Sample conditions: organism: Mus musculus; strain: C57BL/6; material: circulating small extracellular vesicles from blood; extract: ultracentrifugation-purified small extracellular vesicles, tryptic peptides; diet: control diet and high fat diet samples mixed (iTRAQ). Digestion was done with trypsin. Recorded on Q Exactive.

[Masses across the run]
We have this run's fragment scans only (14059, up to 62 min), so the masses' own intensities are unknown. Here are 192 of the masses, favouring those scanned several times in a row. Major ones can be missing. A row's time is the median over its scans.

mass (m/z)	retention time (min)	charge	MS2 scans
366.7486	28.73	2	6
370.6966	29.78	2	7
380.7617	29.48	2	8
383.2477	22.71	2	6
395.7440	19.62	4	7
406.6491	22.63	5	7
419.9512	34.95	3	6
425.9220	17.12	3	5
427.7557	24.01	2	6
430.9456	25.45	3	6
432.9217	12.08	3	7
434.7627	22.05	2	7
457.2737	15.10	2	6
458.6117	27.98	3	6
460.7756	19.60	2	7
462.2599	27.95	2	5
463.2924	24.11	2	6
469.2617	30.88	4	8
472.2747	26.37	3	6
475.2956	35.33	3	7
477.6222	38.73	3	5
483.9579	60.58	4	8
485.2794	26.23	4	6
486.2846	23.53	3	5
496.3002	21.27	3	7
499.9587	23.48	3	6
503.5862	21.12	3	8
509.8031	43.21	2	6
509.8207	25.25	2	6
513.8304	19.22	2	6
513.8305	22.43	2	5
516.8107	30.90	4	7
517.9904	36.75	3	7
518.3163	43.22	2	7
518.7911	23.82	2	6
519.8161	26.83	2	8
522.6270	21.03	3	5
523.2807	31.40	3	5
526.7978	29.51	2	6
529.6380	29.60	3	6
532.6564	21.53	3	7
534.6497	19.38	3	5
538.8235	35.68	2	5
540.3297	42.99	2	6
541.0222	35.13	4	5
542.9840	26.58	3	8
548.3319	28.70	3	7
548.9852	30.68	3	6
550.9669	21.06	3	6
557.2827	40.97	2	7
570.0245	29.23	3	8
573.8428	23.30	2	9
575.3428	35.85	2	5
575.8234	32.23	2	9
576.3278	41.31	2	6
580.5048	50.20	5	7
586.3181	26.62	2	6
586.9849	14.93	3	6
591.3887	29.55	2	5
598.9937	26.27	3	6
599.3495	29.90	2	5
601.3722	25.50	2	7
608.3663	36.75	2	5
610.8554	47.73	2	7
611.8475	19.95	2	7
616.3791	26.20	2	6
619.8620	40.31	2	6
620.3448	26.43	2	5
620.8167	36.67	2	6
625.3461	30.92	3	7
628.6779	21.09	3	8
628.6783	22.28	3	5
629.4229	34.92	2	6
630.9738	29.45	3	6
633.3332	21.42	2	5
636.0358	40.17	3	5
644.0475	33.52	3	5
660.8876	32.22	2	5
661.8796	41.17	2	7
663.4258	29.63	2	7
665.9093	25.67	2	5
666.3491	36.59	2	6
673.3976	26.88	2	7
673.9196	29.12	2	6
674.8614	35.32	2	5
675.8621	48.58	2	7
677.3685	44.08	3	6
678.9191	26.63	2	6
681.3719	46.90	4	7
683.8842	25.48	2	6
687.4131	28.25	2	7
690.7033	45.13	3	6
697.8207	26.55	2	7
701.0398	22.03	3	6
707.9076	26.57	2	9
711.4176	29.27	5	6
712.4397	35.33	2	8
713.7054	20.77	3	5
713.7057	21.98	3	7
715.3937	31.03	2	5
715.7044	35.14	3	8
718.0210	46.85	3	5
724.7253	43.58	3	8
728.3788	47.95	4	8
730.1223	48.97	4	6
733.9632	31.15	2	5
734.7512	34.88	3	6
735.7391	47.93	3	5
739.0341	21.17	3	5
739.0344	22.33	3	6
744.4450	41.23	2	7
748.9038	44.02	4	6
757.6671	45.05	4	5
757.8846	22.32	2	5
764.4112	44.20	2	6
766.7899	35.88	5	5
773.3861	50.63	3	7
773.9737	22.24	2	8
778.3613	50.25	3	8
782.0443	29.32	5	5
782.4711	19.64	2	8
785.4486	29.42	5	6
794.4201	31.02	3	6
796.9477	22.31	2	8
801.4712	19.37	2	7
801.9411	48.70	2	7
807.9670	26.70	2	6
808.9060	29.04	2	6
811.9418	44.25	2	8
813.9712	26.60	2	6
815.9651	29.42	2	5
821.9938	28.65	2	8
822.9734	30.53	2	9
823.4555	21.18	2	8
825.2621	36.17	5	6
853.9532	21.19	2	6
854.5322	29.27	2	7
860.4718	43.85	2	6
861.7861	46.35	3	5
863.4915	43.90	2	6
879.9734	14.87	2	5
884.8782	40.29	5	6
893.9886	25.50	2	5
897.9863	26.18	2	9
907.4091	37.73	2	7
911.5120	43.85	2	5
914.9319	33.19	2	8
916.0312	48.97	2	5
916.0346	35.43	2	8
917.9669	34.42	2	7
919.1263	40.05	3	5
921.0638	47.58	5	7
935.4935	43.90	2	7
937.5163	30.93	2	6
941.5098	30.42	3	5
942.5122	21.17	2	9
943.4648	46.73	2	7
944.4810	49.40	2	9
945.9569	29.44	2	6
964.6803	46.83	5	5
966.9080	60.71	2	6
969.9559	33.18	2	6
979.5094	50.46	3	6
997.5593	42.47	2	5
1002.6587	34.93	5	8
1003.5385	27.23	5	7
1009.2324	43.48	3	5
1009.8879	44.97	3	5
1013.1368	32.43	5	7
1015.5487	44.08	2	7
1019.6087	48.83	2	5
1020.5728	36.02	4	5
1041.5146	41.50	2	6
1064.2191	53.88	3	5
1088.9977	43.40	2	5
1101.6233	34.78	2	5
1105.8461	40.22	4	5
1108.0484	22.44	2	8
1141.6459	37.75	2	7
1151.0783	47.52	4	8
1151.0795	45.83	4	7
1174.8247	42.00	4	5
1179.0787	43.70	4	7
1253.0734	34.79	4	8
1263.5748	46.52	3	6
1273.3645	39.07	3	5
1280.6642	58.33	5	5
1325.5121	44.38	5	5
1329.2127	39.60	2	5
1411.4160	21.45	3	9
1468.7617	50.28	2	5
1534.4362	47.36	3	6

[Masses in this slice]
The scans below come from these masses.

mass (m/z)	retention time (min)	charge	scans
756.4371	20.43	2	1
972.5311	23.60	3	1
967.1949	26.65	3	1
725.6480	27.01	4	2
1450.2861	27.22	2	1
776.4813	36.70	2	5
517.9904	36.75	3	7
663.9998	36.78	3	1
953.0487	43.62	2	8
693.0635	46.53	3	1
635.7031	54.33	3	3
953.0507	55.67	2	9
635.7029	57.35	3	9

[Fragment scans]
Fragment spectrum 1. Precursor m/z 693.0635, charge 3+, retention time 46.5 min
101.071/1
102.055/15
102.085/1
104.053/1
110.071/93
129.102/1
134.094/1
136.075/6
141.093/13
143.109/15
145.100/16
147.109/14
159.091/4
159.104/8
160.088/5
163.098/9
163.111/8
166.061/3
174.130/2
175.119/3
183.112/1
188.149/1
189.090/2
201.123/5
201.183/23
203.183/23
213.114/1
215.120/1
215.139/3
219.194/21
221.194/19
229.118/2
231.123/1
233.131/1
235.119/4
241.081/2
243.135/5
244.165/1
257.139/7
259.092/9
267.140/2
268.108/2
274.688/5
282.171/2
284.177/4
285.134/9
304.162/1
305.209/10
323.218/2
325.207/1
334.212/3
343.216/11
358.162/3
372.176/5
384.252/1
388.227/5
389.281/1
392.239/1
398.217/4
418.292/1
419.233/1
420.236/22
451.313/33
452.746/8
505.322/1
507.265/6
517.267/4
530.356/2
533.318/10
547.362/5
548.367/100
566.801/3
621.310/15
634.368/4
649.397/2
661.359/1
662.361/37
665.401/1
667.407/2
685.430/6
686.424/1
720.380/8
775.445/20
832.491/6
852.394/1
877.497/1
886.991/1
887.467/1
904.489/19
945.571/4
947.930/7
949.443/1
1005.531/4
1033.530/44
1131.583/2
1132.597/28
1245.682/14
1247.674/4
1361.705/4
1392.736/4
Ions assigned: y1 451.313, y2 548.367, y2++ 274.688, y3 685.430, y3++ 343.216, y4 832.491, y5 945.571, b1 420.236, b2 533.318, b3 662.361, b4 775.445, b5 904.489, b6 1033.530, b7 1132.597, b8 1245.682, b9 1392.736, y2-H2O 530.356, a1 392.239, a2 505.322, a3 634.368, a6 1005.531, int(EV-CO) 201.123, int(EV) 229.118, int(HP) 235.119, int(EE-H2O) 241.081, int(FH-CO) 257.139, int(EE) 259.092, int(FH) 285.134, int(EIE) 372.176, int(LFH) 398.217, imm. E 102.055, imm. H 110.071, whole tag 305.209
Best candidate: (+304.21)-DLEIEEVLFHPK(+304.21) (confidence 99%)

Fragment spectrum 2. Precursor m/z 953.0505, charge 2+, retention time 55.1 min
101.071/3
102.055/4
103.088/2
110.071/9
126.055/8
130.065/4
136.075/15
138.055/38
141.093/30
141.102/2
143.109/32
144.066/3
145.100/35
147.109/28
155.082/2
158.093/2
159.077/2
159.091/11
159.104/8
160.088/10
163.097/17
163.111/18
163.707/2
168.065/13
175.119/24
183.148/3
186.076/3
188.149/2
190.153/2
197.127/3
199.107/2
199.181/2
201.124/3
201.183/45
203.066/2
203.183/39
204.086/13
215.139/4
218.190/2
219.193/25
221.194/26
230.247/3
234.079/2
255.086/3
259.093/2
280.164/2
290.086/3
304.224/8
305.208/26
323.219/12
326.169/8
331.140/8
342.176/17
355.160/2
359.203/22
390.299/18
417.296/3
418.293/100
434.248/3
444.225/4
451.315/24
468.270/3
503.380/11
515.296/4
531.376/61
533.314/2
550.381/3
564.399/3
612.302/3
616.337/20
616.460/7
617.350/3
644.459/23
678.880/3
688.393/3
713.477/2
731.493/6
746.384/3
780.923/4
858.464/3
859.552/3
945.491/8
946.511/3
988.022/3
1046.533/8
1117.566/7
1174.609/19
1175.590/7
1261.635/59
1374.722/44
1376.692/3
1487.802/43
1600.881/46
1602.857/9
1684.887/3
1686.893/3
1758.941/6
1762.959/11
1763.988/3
Ions assigned: y1 175.119, y3 359.203, y5 515.296, y6 616.337, y8 858.464, y9 945.491, y10 1046.533, y11 1117.566, y12 1174.609, y13 1261.635, y14 1374.722, y15 1487.802, b1 418.293, b2 531.376, b3 644.459, b4 731.493, b6 859.552, y1-NH3 158.093, y3-NH3 342.176, b4-H2O 713.477, a1 390.299, a2 503.380, a3 616.460, int(TG) 159.077, int(VP) 197.127, int(IS) 201.124, imm. E 102.055
Best candidate: (+304.21)-LLISGATSLETGVPSR (confidence 99%)

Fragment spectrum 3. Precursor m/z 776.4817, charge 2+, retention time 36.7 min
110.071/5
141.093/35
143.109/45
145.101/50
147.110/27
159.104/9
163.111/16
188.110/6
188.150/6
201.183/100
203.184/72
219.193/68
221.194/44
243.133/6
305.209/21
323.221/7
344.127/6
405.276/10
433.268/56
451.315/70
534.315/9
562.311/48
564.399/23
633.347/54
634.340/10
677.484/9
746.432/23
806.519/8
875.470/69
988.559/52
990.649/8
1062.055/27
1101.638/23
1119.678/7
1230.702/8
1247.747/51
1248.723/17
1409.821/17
Ions assigned: y1 451.315, y2 564.399, y3 677.484, y4 806.519, y6 990.649, y7 1119.678, b1 433.268, b2 562.311, b3 633.347, b4 746.432, b5 875.470, b6 988.559, b7 1101.638, a1 405.276, a2 534.315, int(LE) 243.133, whole tag 305.209
Best candidate: (+304.21)-QEALELIK(+304.21) (confidence 99%)

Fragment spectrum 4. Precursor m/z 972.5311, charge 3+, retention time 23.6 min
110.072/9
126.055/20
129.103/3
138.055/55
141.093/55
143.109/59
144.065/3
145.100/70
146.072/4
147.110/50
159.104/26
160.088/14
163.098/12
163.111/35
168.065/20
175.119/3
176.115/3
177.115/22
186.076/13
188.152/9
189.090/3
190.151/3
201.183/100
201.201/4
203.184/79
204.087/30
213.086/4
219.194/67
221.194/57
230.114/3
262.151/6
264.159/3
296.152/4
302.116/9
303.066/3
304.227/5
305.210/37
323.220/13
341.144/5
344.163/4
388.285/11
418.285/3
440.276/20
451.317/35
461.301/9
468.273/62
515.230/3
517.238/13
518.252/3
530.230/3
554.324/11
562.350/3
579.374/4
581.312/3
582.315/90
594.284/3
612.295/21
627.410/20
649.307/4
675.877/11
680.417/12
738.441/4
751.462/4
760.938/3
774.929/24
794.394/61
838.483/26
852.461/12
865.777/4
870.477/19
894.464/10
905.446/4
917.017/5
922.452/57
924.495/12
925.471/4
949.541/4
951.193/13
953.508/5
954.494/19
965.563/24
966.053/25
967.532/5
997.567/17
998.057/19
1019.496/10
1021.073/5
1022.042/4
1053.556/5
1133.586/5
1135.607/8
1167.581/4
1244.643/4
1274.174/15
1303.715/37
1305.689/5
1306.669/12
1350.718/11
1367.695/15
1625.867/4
Ions assigned: y1 451.317, y2 579.374, y3 680.417, y4 751.462, y5 838.483, y6 953.508, y10 1367.695, y13++ 997.567, b1 468.273, b2 582.315, b4 794.394, b5 922.452, b6 1019.496, b8++ 774.929, b11++ 925.471, y2-NH3 562.350, b5-NH3 905.446, a1 440.276, a2 554.324, int(P(+15.99)GM) 302.116, int(PDQ) 341.144, int(PPK(+304.21)) 627.410, whole tag 305.210
Best candidate: (+304.21)-YNPDQPPK(+304.21)P(+15.99)GMIDSATQK(+304.21) (confidence 50%) / (+304.21)-YNPDQPPK(+304.21)PGM(+15.99)IDSATQK(+304.21) (confidence 45%)
The site of the modification is ambiguous.

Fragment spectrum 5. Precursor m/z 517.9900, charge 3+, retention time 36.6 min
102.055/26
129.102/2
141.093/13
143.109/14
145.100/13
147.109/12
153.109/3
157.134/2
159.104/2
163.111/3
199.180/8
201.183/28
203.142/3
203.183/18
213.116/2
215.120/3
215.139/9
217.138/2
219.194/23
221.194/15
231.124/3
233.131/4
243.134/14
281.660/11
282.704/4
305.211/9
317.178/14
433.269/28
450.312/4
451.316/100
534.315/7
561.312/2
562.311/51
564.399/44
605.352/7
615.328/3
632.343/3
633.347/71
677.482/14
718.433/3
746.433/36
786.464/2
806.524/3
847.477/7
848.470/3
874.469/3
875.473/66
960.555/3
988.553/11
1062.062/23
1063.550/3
Same neutral mass as scan 3, at another charge and at about the same time. The peaks in common include scan 3's b3, b4, b5, b6, y1, y2, y3 and y4.
Ions assigned: y1 451.316, y2 564.399, y2++ 282.704, y3 677.482, y4 806.524, b1 433.269, b2 562.311, b3 633.347, b4 746.433, b5 875.473, b6 988.553, a2 534.315, a3 605.352, a4 718.433, a5 847.477, a6 960.555, int(LE-CO) 215.139, int(LE) 243.134, imm. E 102.055, whole tag 305.211
Best candidate: (+304.21)-QEALELIK(+304.21) (confidence 99%)

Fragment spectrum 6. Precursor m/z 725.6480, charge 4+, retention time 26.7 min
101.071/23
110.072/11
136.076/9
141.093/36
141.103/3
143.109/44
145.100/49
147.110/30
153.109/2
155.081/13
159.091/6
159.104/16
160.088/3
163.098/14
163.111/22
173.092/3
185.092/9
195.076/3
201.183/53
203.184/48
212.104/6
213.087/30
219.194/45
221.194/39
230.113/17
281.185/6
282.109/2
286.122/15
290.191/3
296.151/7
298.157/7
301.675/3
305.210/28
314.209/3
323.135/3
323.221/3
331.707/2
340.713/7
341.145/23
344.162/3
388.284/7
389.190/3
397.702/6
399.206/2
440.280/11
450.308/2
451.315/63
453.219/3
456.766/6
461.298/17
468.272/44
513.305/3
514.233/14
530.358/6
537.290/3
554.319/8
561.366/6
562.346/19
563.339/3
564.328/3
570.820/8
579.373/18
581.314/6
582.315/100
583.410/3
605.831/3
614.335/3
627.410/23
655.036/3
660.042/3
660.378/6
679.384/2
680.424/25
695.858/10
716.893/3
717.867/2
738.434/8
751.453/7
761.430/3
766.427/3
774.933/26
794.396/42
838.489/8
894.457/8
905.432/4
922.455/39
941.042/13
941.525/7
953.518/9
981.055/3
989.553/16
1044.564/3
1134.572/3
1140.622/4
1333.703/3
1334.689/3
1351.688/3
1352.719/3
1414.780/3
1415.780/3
Ions assigned: y1 451.315, y2 579.373, y2++ 290.191, y3 680.424, y3++ 340.713, y4 751.453, y5 838.489, y6 953.518, y12++ 941.042, y13++ 989.553, y13+++ 660.042, b1 468.272, b2 582.315, b4 794.396, b5 922.455, b8++ 774.933, y2-H2O 561.366, y2-NH3 562.346, y3-H2O++ 331.707, y10-H2O 1333.703, y10-NH3 1334.689, y13-NH3++ 981.055, b5-NH3 905.432, b8-NH3++ 766.427, a1 440.280, a2 554.319, a5 894.457, int(PGM) 286.122, int(PDQ) 341.145, int(PGMI) 399.206, int(PGMID) 514.233, int(PPK(+304.21)) 627.410, imm. Q 101.071, imm. Y 136.076, whole tag 305.210, y13+++ isotope 660.378
Best candidate: (+304.21)-YNPDQPPK(+304.21)PGMIDSATQK(+304.21) (confidence 99%)

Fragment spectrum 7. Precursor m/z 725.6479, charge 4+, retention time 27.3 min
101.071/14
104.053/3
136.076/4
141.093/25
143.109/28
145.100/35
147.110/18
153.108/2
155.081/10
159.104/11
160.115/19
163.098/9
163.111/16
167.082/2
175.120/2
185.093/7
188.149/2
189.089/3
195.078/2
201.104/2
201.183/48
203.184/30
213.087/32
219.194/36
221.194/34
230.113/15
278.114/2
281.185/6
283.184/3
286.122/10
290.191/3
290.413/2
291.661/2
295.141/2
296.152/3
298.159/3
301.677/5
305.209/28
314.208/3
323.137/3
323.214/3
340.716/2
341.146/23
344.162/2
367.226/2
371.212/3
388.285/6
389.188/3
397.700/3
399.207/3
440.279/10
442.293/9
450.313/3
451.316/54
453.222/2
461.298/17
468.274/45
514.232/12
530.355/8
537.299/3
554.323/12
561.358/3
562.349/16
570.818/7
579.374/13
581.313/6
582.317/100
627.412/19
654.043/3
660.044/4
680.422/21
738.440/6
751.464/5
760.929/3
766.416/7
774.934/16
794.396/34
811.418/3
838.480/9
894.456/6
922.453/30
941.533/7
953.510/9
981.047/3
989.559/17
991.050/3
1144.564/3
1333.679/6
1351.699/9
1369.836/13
Same precursor as scan 6. Shared peaks include that scan's y2, y2++, y3, y3++, y4, y6, y13++ and y13+++.
Ions assigned: y1 451.316, y2 579.374, y2++ 290.191, y3 680.422, y3++ 340.716, y4 751.464, y6 953.510, y13++ 989.559, y13+++ 660.044, b1 468.274, b2 582.317, b4 794.396, b5 922.453, b8++ 774.934, y2-NH3 562.349, y4-H2O++ 367.226, y13-NH3++ 981.047, b8-NH3++ 766.416, a1 440.279, a2 554.323, a5 894.456, int(PGM) 286.122, int(PDQ) 341.146, int(PGMI) 399.207, int(PGMID) 514.232, int(PPK(+304.21)) 627.412, imm. Q 101.071, imm. M 104.053, imm. Y 136.076, whole tag 305.209
Best candidate: (+304.21)-YNPDQPPK(+304.21)PGMIDSATQK(+304.21) (confidence 99%)

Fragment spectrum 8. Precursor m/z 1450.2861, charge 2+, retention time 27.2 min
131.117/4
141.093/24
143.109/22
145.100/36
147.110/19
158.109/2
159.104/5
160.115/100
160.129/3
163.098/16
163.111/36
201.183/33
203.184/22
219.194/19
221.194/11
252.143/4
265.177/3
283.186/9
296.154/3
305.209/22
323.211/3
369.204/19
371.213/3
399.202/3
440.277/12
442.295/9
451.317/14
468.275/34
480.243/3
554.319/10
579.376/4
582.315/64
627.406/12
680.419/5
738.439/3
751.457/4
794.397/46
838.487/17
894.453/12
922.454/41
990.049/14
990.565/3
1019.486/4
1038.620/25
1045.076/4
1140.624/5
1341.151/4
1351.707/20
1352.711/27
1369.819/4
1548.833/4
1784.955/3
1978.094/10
The same neutral mass as scan 7, in a different charge state and at about the same time. Shared peaks include that scan's b1, b2, b4, b5, y1, y2, y3 and y4.
Ions assigned: y1 451.317, y2 579.376, y3 680.419, y4 751.457, y5 838.487, y10 1351.707, y13 1978.094, b1 468.275, b2 582.315, b4 794.397, b5 922.454, b6 1019.486, b8 1548.833, y14-NH3++ 1045.076, a1 440.277, a2 554.319, a5 894.453, int(PGMI) 399.202, int(PPK(+304.21)) 627.406, whole tag 305.209, y10 isotope 1352.711
Best candidate: (+304.21)-YNPDQPPK(+304.21)PGMIDSATQK(+304.21) (confidence 99%)

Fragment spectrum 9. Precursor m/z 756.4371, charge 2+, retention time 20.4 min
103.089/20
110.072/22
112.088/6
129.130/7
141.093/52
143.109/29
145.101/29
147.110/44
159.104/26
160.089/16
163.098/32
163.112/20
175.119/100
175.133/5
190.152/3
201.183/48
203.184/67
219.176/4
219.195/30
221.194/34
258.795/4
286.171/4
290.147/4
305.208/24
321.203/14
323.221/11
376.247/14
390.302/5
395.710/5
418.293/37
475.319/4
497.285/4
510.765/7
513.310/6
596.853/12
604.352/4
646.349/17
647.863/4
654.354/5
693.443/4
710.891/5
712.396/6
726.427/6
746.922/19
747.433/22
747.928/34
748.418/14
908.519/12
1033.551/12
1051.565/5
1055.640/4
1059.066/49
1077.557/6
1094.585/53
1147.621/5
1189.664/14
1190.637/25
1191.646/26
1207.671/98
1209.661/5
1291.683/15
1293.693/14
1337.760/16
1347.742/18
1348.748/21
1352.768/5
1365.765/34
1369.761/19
Ions assigned: y1 175.119, y2 290.147, y4 908.519, y6 1094.585, b1 418.293, b2 475.319, b3 604.352, b6 1337.760, y5-NH3++ 510.765, y6-NH3 1077.557, a1 390.302, prec-H2O++ 747.433, prec-NH3++ 747.928, imm. R-NH3 112.088
Best candidate: (+304.21)-IGEK(+304.21)WDR (confidence 60%)

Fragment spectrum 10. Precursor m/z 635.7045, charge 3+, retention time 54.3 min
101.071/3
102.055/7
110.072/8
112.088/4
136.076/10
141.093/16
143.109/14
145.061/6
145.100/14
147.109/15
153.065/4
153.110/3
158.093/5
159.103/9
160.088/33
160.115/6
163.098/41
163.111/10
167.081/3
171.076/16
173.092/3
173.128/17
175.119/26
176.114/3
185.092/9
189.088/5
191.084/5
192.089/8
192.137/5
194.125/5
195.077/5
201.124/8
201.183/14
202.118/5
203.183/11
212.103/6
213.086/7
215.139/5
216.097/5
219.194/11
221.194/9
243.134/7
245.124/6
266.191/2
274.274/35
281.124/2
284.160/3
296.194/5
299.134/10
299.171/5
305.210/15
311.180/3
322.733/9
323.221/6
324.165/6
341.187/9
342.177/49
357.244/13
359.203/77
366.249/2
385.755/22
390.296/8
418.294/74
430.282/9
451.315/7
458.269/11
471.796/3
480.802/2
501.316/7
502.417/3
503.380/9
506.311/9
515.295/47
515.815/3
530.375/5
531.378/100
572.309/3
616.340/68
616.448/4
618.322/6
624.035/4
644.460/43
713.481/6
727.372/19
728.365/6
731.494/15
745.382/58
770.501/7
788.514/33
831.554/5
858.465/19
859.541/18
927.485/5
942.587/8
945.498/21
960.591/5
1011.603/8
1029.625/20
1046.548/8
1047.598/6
Same neutral mass as scan 2, in a different charge state. The peaks in common include that scan's b6, y1, y3, y5, y6, y8, y9 and y10.
Ions assigned: y1 175.119, y3 359.203, y4 458.269, y5 515.295, y6 616.340, y7 745.382, y8 858.465, y9 945.498, y10 1046.548, b1 418.294, b2 531.378, b3 644.460, b4 731.494, b5 788.514, b6 859.541, b7 960.591, y1-NH3 158.093, y2-NH3 245.124, y3-H2O 341.187, y3-NH3 342.177, y7-H2O 727.372, y7-NH3 728.365, y9-H2O 927.485, b4-H2O 713.481, b5-H2O 770.501, b7-H2O 942.587, b8-H2O 1029.625, a1 390.296, a2 503.380, a6 831.554, int(SG) 145.061, int(PS-H2O) 167.081, int(TS-H2O) 171.076, int(AT) 173.092, int(IS-CO) 173.128, int(PS) 185.092, int(TS) 189.088, int(IS) 201.124, int(LE-CO) 215.139, int(SGA) 216.097, int(LE) 243.134, int(VPS) 284.160, imm. E 102.055, imm. R-NH3 112.088, whole tag 305.210
Best candidate: (+304.21)-LLISGATSLETGVPSR (confidence 99%)

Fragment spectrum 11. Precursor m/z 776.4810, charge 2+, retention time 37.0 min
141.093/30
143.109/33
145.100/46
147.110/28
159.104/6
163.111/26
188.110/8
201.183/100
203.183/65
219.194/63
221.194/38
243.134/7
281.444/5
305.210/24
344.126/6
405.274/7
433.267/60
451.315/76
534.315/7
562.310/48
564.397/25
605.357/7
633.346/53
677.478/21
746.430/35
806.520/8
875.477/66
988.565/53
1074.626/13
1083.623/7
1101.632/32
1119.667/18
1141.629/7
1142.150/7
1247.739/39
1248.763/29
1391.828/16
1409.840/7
Same neutral mass as scan 5, at another charge and at about the same time. The peaks in common include that scan's b3, b4, b5, b6, y1, y2, y3 and y4.
Ions assigned: y1 451.315, y2 564.397, y3 677.478, y4 806.520, b1 433.267, b2 562.310, b3 633.346, b4 746.430, b5 875.477, b6 988.565, b7 1101.632, b7-H2O 1083.623, a1 405.274, a2 534.315, a3 605.357, int(LE) 243.134, whole tag 305.210
Best candidate: (+304.21)-QEALELIK(+304.21) (confidence 99%)

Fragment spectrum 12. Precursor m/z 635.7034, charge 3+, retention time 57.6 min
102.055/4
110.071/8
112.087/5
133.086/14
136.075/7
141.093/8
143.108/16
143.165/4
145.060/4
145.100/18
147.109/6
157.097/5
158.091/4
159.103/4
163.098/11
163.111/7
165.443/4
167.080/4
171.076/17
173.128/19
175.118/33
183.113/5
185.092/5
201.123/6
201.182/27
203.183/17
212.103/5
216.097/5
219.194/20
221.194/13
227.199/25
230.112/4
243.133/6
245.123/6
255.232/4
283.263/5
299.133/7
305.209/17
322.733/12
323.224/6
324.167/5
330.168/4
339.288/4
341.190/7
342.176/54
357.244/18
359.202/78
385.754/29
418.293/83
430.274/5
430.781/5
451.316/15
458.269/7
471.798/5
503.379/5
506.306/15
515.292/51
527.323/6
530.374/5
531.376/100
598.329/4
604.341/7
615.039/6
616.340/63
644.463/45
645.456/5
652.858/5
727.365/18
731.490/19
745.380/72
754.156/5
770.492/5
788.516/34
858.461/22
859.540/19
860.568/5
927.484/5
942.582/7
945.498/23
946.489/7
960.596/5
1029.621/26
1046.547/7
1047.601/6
Same neutral mass as scan 2, at another charge, but 2 min later. Recurring here: scan 2's b6, y1, y3, y5, y6, y8, y9 and y10.
Ions assigned: y1 175.118, y3 359.202, y4 458.269, y5 515.292, y6 616.340, y7 745.380, y8 858.461, y9 945.498, y10 1046.547, b1 418.293, b2 531.376, b3 644.463, b4 731.490, b5 788.516, b6 859.540, b7 960.596, y1-NH3 158.091, y2-NH3 245.123, y3-H2O 341.190, y3-NH3 342.176, y6-H2O 598.329, y7-H2O 727.365, y9-H2O 927.484, b7-H2O 942.582, b8-H2O 1029.621, a2 503.379, int(SG) 145.060, int(GV) 157.097, int(PS-H2O) 167.080, int(IS-CO) 173.128, int(IS-H2O) 183.113, int(PS) 185.092, int(IS) 201.123, int(GAT-H2O) 212.103, int(SGA) 216.097, int(GAT) 230.112, int(LE) 243.133, imm. E 102.055, imm. R-NH3 112.087, whole tag 305.209
Best candidate: (+304.21)-LLISGATSLETGVPSR (confidence 99%)

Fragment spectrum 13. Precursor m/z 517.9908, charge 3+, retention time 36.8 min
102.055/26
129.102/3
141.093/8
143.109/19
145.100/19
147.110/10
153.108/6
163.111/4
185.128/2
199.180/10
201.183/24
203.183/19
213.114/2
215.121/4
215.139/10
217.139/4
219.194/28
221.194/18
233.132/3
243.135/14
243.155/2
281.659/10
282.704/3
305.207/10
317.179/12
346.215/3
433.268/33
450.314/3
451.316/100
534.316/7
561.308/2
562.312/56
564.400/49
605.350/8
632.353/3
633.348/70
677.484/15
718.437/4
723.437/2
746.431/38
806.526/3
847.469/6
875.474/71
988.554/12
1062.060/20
Same neutral mass as scan 3, at another charge and at about the same time. Recurring here: scan 3's b3, b4, b5, b6, y1, y2, y3 and y4.
Ions assigned: y1 451.316, y2 564.400, y2++ 282.704, y3 677.484, y4 806.526, b1 433.268, b2 562.312, b3 633.348, b4 746.431, b5 875.474, b6 988.554, a2 534.316, a3 605.350, a4 718.437, int(AL) 185.128, int(LE-CO) 215.139, int(LE) 243.135, imm. E 102.055
Best candidate: (+304.21)-QEALELIK(+304.21) (confidence 99%)

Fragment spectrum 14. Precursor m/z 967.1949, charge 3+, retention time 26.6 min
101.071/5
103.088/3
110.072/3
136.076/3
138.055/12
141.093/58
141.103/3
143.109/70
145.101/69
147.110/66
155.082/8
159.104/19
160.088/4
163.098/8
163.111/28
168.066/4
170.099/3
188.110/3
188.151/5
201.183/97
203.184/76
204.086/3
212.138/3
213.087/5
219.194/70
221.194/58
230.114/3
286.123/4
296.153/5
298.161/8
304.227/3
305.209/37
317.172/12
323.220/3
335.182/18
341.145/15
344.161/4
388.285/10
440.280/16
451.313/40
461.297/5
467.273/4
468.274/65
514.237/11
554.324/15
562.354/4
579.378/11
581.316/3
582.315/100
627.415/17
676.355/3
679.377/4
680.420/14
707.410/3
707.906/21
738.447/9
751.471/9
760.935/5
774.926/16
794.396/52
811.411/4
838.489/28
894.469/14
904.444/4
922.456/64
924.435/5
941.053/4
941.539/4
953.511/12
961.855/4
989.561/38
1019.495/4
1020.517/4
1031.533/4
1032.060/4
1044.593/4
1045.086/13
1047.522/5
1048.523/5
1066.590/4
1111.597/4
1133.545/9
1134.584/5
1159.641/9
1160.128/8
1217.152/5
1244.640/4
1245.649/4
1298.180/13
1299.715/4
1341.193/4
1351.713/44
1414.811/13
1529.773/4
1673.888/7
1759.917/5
The same neutral mass as scan 6, at another charge and at about the same time. The peaks in common include that scan's y1, y2, y3, y4, y5, y6, y12++ and y13++.
Ions assigned: y1 451.313, y2 579.378, y3 680.420, y4 751.471, y5 838.489, y6 953.511, y7 1066.590, y10 1351.713, y10++ 676.355, y12++ 941.053, y13++ 989.561, y16++ 1159.641, b1 468.274, b2 582.315, b3 679.377, b4 794.396, b5 922.456, b6 1019.495, b8++ 774.926, b13++ 1031.533, y2-NH3 562.354, y14-H2O++ 1044.593, y14-NH3++ 1045.086, b5-H2O 904.444, a1 440.280, a2 554.324, int(PGM) 286.123, int(PDQ) 341.145, imm. Q 101.071, imm. Y 136.076, whole tag 305.209
Best candidate: (+304.21)-YNPDQPPK(+304.21)PGMIDSATQK(+304.21) (confidence 99%)

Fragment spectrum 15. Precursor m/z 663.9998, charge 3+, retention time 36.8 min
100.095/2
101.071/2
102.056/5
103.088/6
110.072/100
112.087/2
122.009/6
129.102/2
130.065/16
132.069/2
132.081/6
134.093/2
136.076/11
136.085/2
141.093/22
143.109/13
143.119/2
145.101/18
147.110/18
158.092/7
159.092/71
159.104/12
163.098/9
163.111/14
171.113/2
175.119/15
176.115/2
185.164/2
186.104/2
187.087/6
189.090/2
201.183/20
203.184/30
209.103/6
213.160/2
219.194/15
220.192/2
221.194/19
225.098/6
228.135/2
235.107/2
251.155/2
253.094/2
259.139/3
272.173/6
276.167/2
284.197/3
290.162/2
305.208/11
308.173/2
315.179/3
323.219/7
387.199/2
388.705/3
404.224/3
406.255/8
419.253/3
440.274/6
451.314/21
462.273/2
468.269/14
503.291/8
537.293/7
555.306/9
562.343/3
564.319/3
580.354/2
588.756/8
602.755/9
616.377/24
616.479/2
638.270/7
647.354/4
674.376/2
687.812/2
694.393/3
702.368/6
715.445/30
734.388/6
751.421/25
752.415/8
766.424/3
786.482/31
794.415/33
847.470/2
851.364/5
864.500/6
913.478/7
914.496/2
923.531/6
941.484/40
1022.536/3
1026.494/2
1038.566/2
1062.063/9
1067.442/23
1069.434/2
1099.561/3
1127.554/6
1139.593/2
Ions assigned: y1 175.119, y2 276.167, y3 404.224, y4 503.291, y5 616.377, y6 715.445, y7 786.482, y8 923.531, y8++ 462.273, y9 1038.566, b1 468.269, b2 555.306, b3 702.368, b4 851.364, b6 1067.442, b7++ 602.755, b8++ 638.270, b9++ 687.812, y1-NH3 158.092, y2-NH3 259.139, y3-NH3 387.199, b2-H2O 537.293, a1 440.274, a3 674.376, int(AVL) 284.197, int(HAV) 308.173, imm. Q 101.071, imm. H 110.072, imm. R-NH3 112.087, imm. Y 136.076
Best candidate: [+304.2054]-YSFC[+45.9877]TDHAVLVQTR (confidence 90%)

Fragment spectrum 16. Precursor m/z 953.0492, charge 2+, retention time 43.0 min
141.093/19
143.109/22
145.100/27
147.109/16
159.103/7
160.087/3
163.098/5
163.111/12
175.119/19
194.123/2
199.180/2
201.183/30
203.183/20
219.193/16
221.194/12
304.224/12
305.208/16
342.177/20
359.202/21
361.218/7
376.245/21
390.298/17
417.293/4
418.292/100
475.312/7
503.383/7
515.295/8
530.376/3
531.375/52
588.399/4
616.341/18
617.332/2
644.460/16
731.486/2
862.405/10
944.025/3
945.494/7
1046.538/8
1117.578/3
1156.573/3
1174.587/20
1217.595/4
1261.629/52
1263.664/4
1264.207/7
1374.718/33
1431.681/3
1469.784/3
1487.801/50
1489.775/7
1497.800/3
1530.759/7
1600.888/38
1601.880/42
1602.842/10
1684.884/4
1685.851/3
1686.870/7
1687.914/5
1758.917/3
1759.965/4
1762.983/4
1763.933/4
Same precursor as scan 2, but 12 min earlier. The peaks in common include scan 2's y6, y9, y10, y11, y12, y13, y14 and y15.
Ions assigned: y1 175.119, y3 359.202, y5 515.295, y6 616.341, y9 945.494, y10 1046.538, y11 1117.578, y12 1174.587, y13 1261.629, y14 1374.718, y15 1487.801, b1 418.292, b2 531.375, b3 644.460, b4 731.486, y3-NH3 342.177, y12-H2O 1156.573, y15-H2O 1469.784, a1 390.298, a2 503.383, prec-H2O++ 944.025
Best candidate: (+304.21)-LLISGATSLETGVPSR (confidence 99%)

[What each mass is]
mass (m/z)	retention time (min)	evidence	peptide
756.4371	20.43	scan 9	(+304.21)-IGEK(+304.21)WDR (uncertain)
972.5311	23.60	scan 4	(+304.21)-YNPDQPPK(+304.21)P(+15.99)GMIDSATQK(+304.21) (site uncertain)
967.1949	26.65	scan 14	(+304.21)-YNPDQPPK(+304.21)PGMIDSATQK(+304.21)
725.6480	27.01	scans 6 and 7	(+304.21)-YNPDQPPK(+304.21)PGMIDSATQK(+304.21)
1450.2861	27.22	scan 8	(+304.21)-YNPDQPPK(+304.21)PGMIDSATQK(+304.21)
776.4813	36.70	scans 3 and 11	(+304.21)-QEALELIK(+304.21)
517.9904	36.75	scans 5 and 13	(+304.21)-QEALELIK(+304.21)
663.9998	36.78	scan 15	[+304.2054]-YSFC[+45.9877]TDHAVLVQTR
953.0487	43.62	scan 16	(+304.21)-LLISGATSLETGVPSR
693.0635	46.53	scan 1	(+304.21)-DLEIEEVLFHPK(+304.21)
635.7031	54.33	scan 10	(+304.21)-LLISGATSLETGVPSR
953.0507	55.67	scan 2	(+304.21)-LLISGATSLETGVPSR
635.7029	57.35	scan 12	(+304.21)-LLISGATSLETGVPSR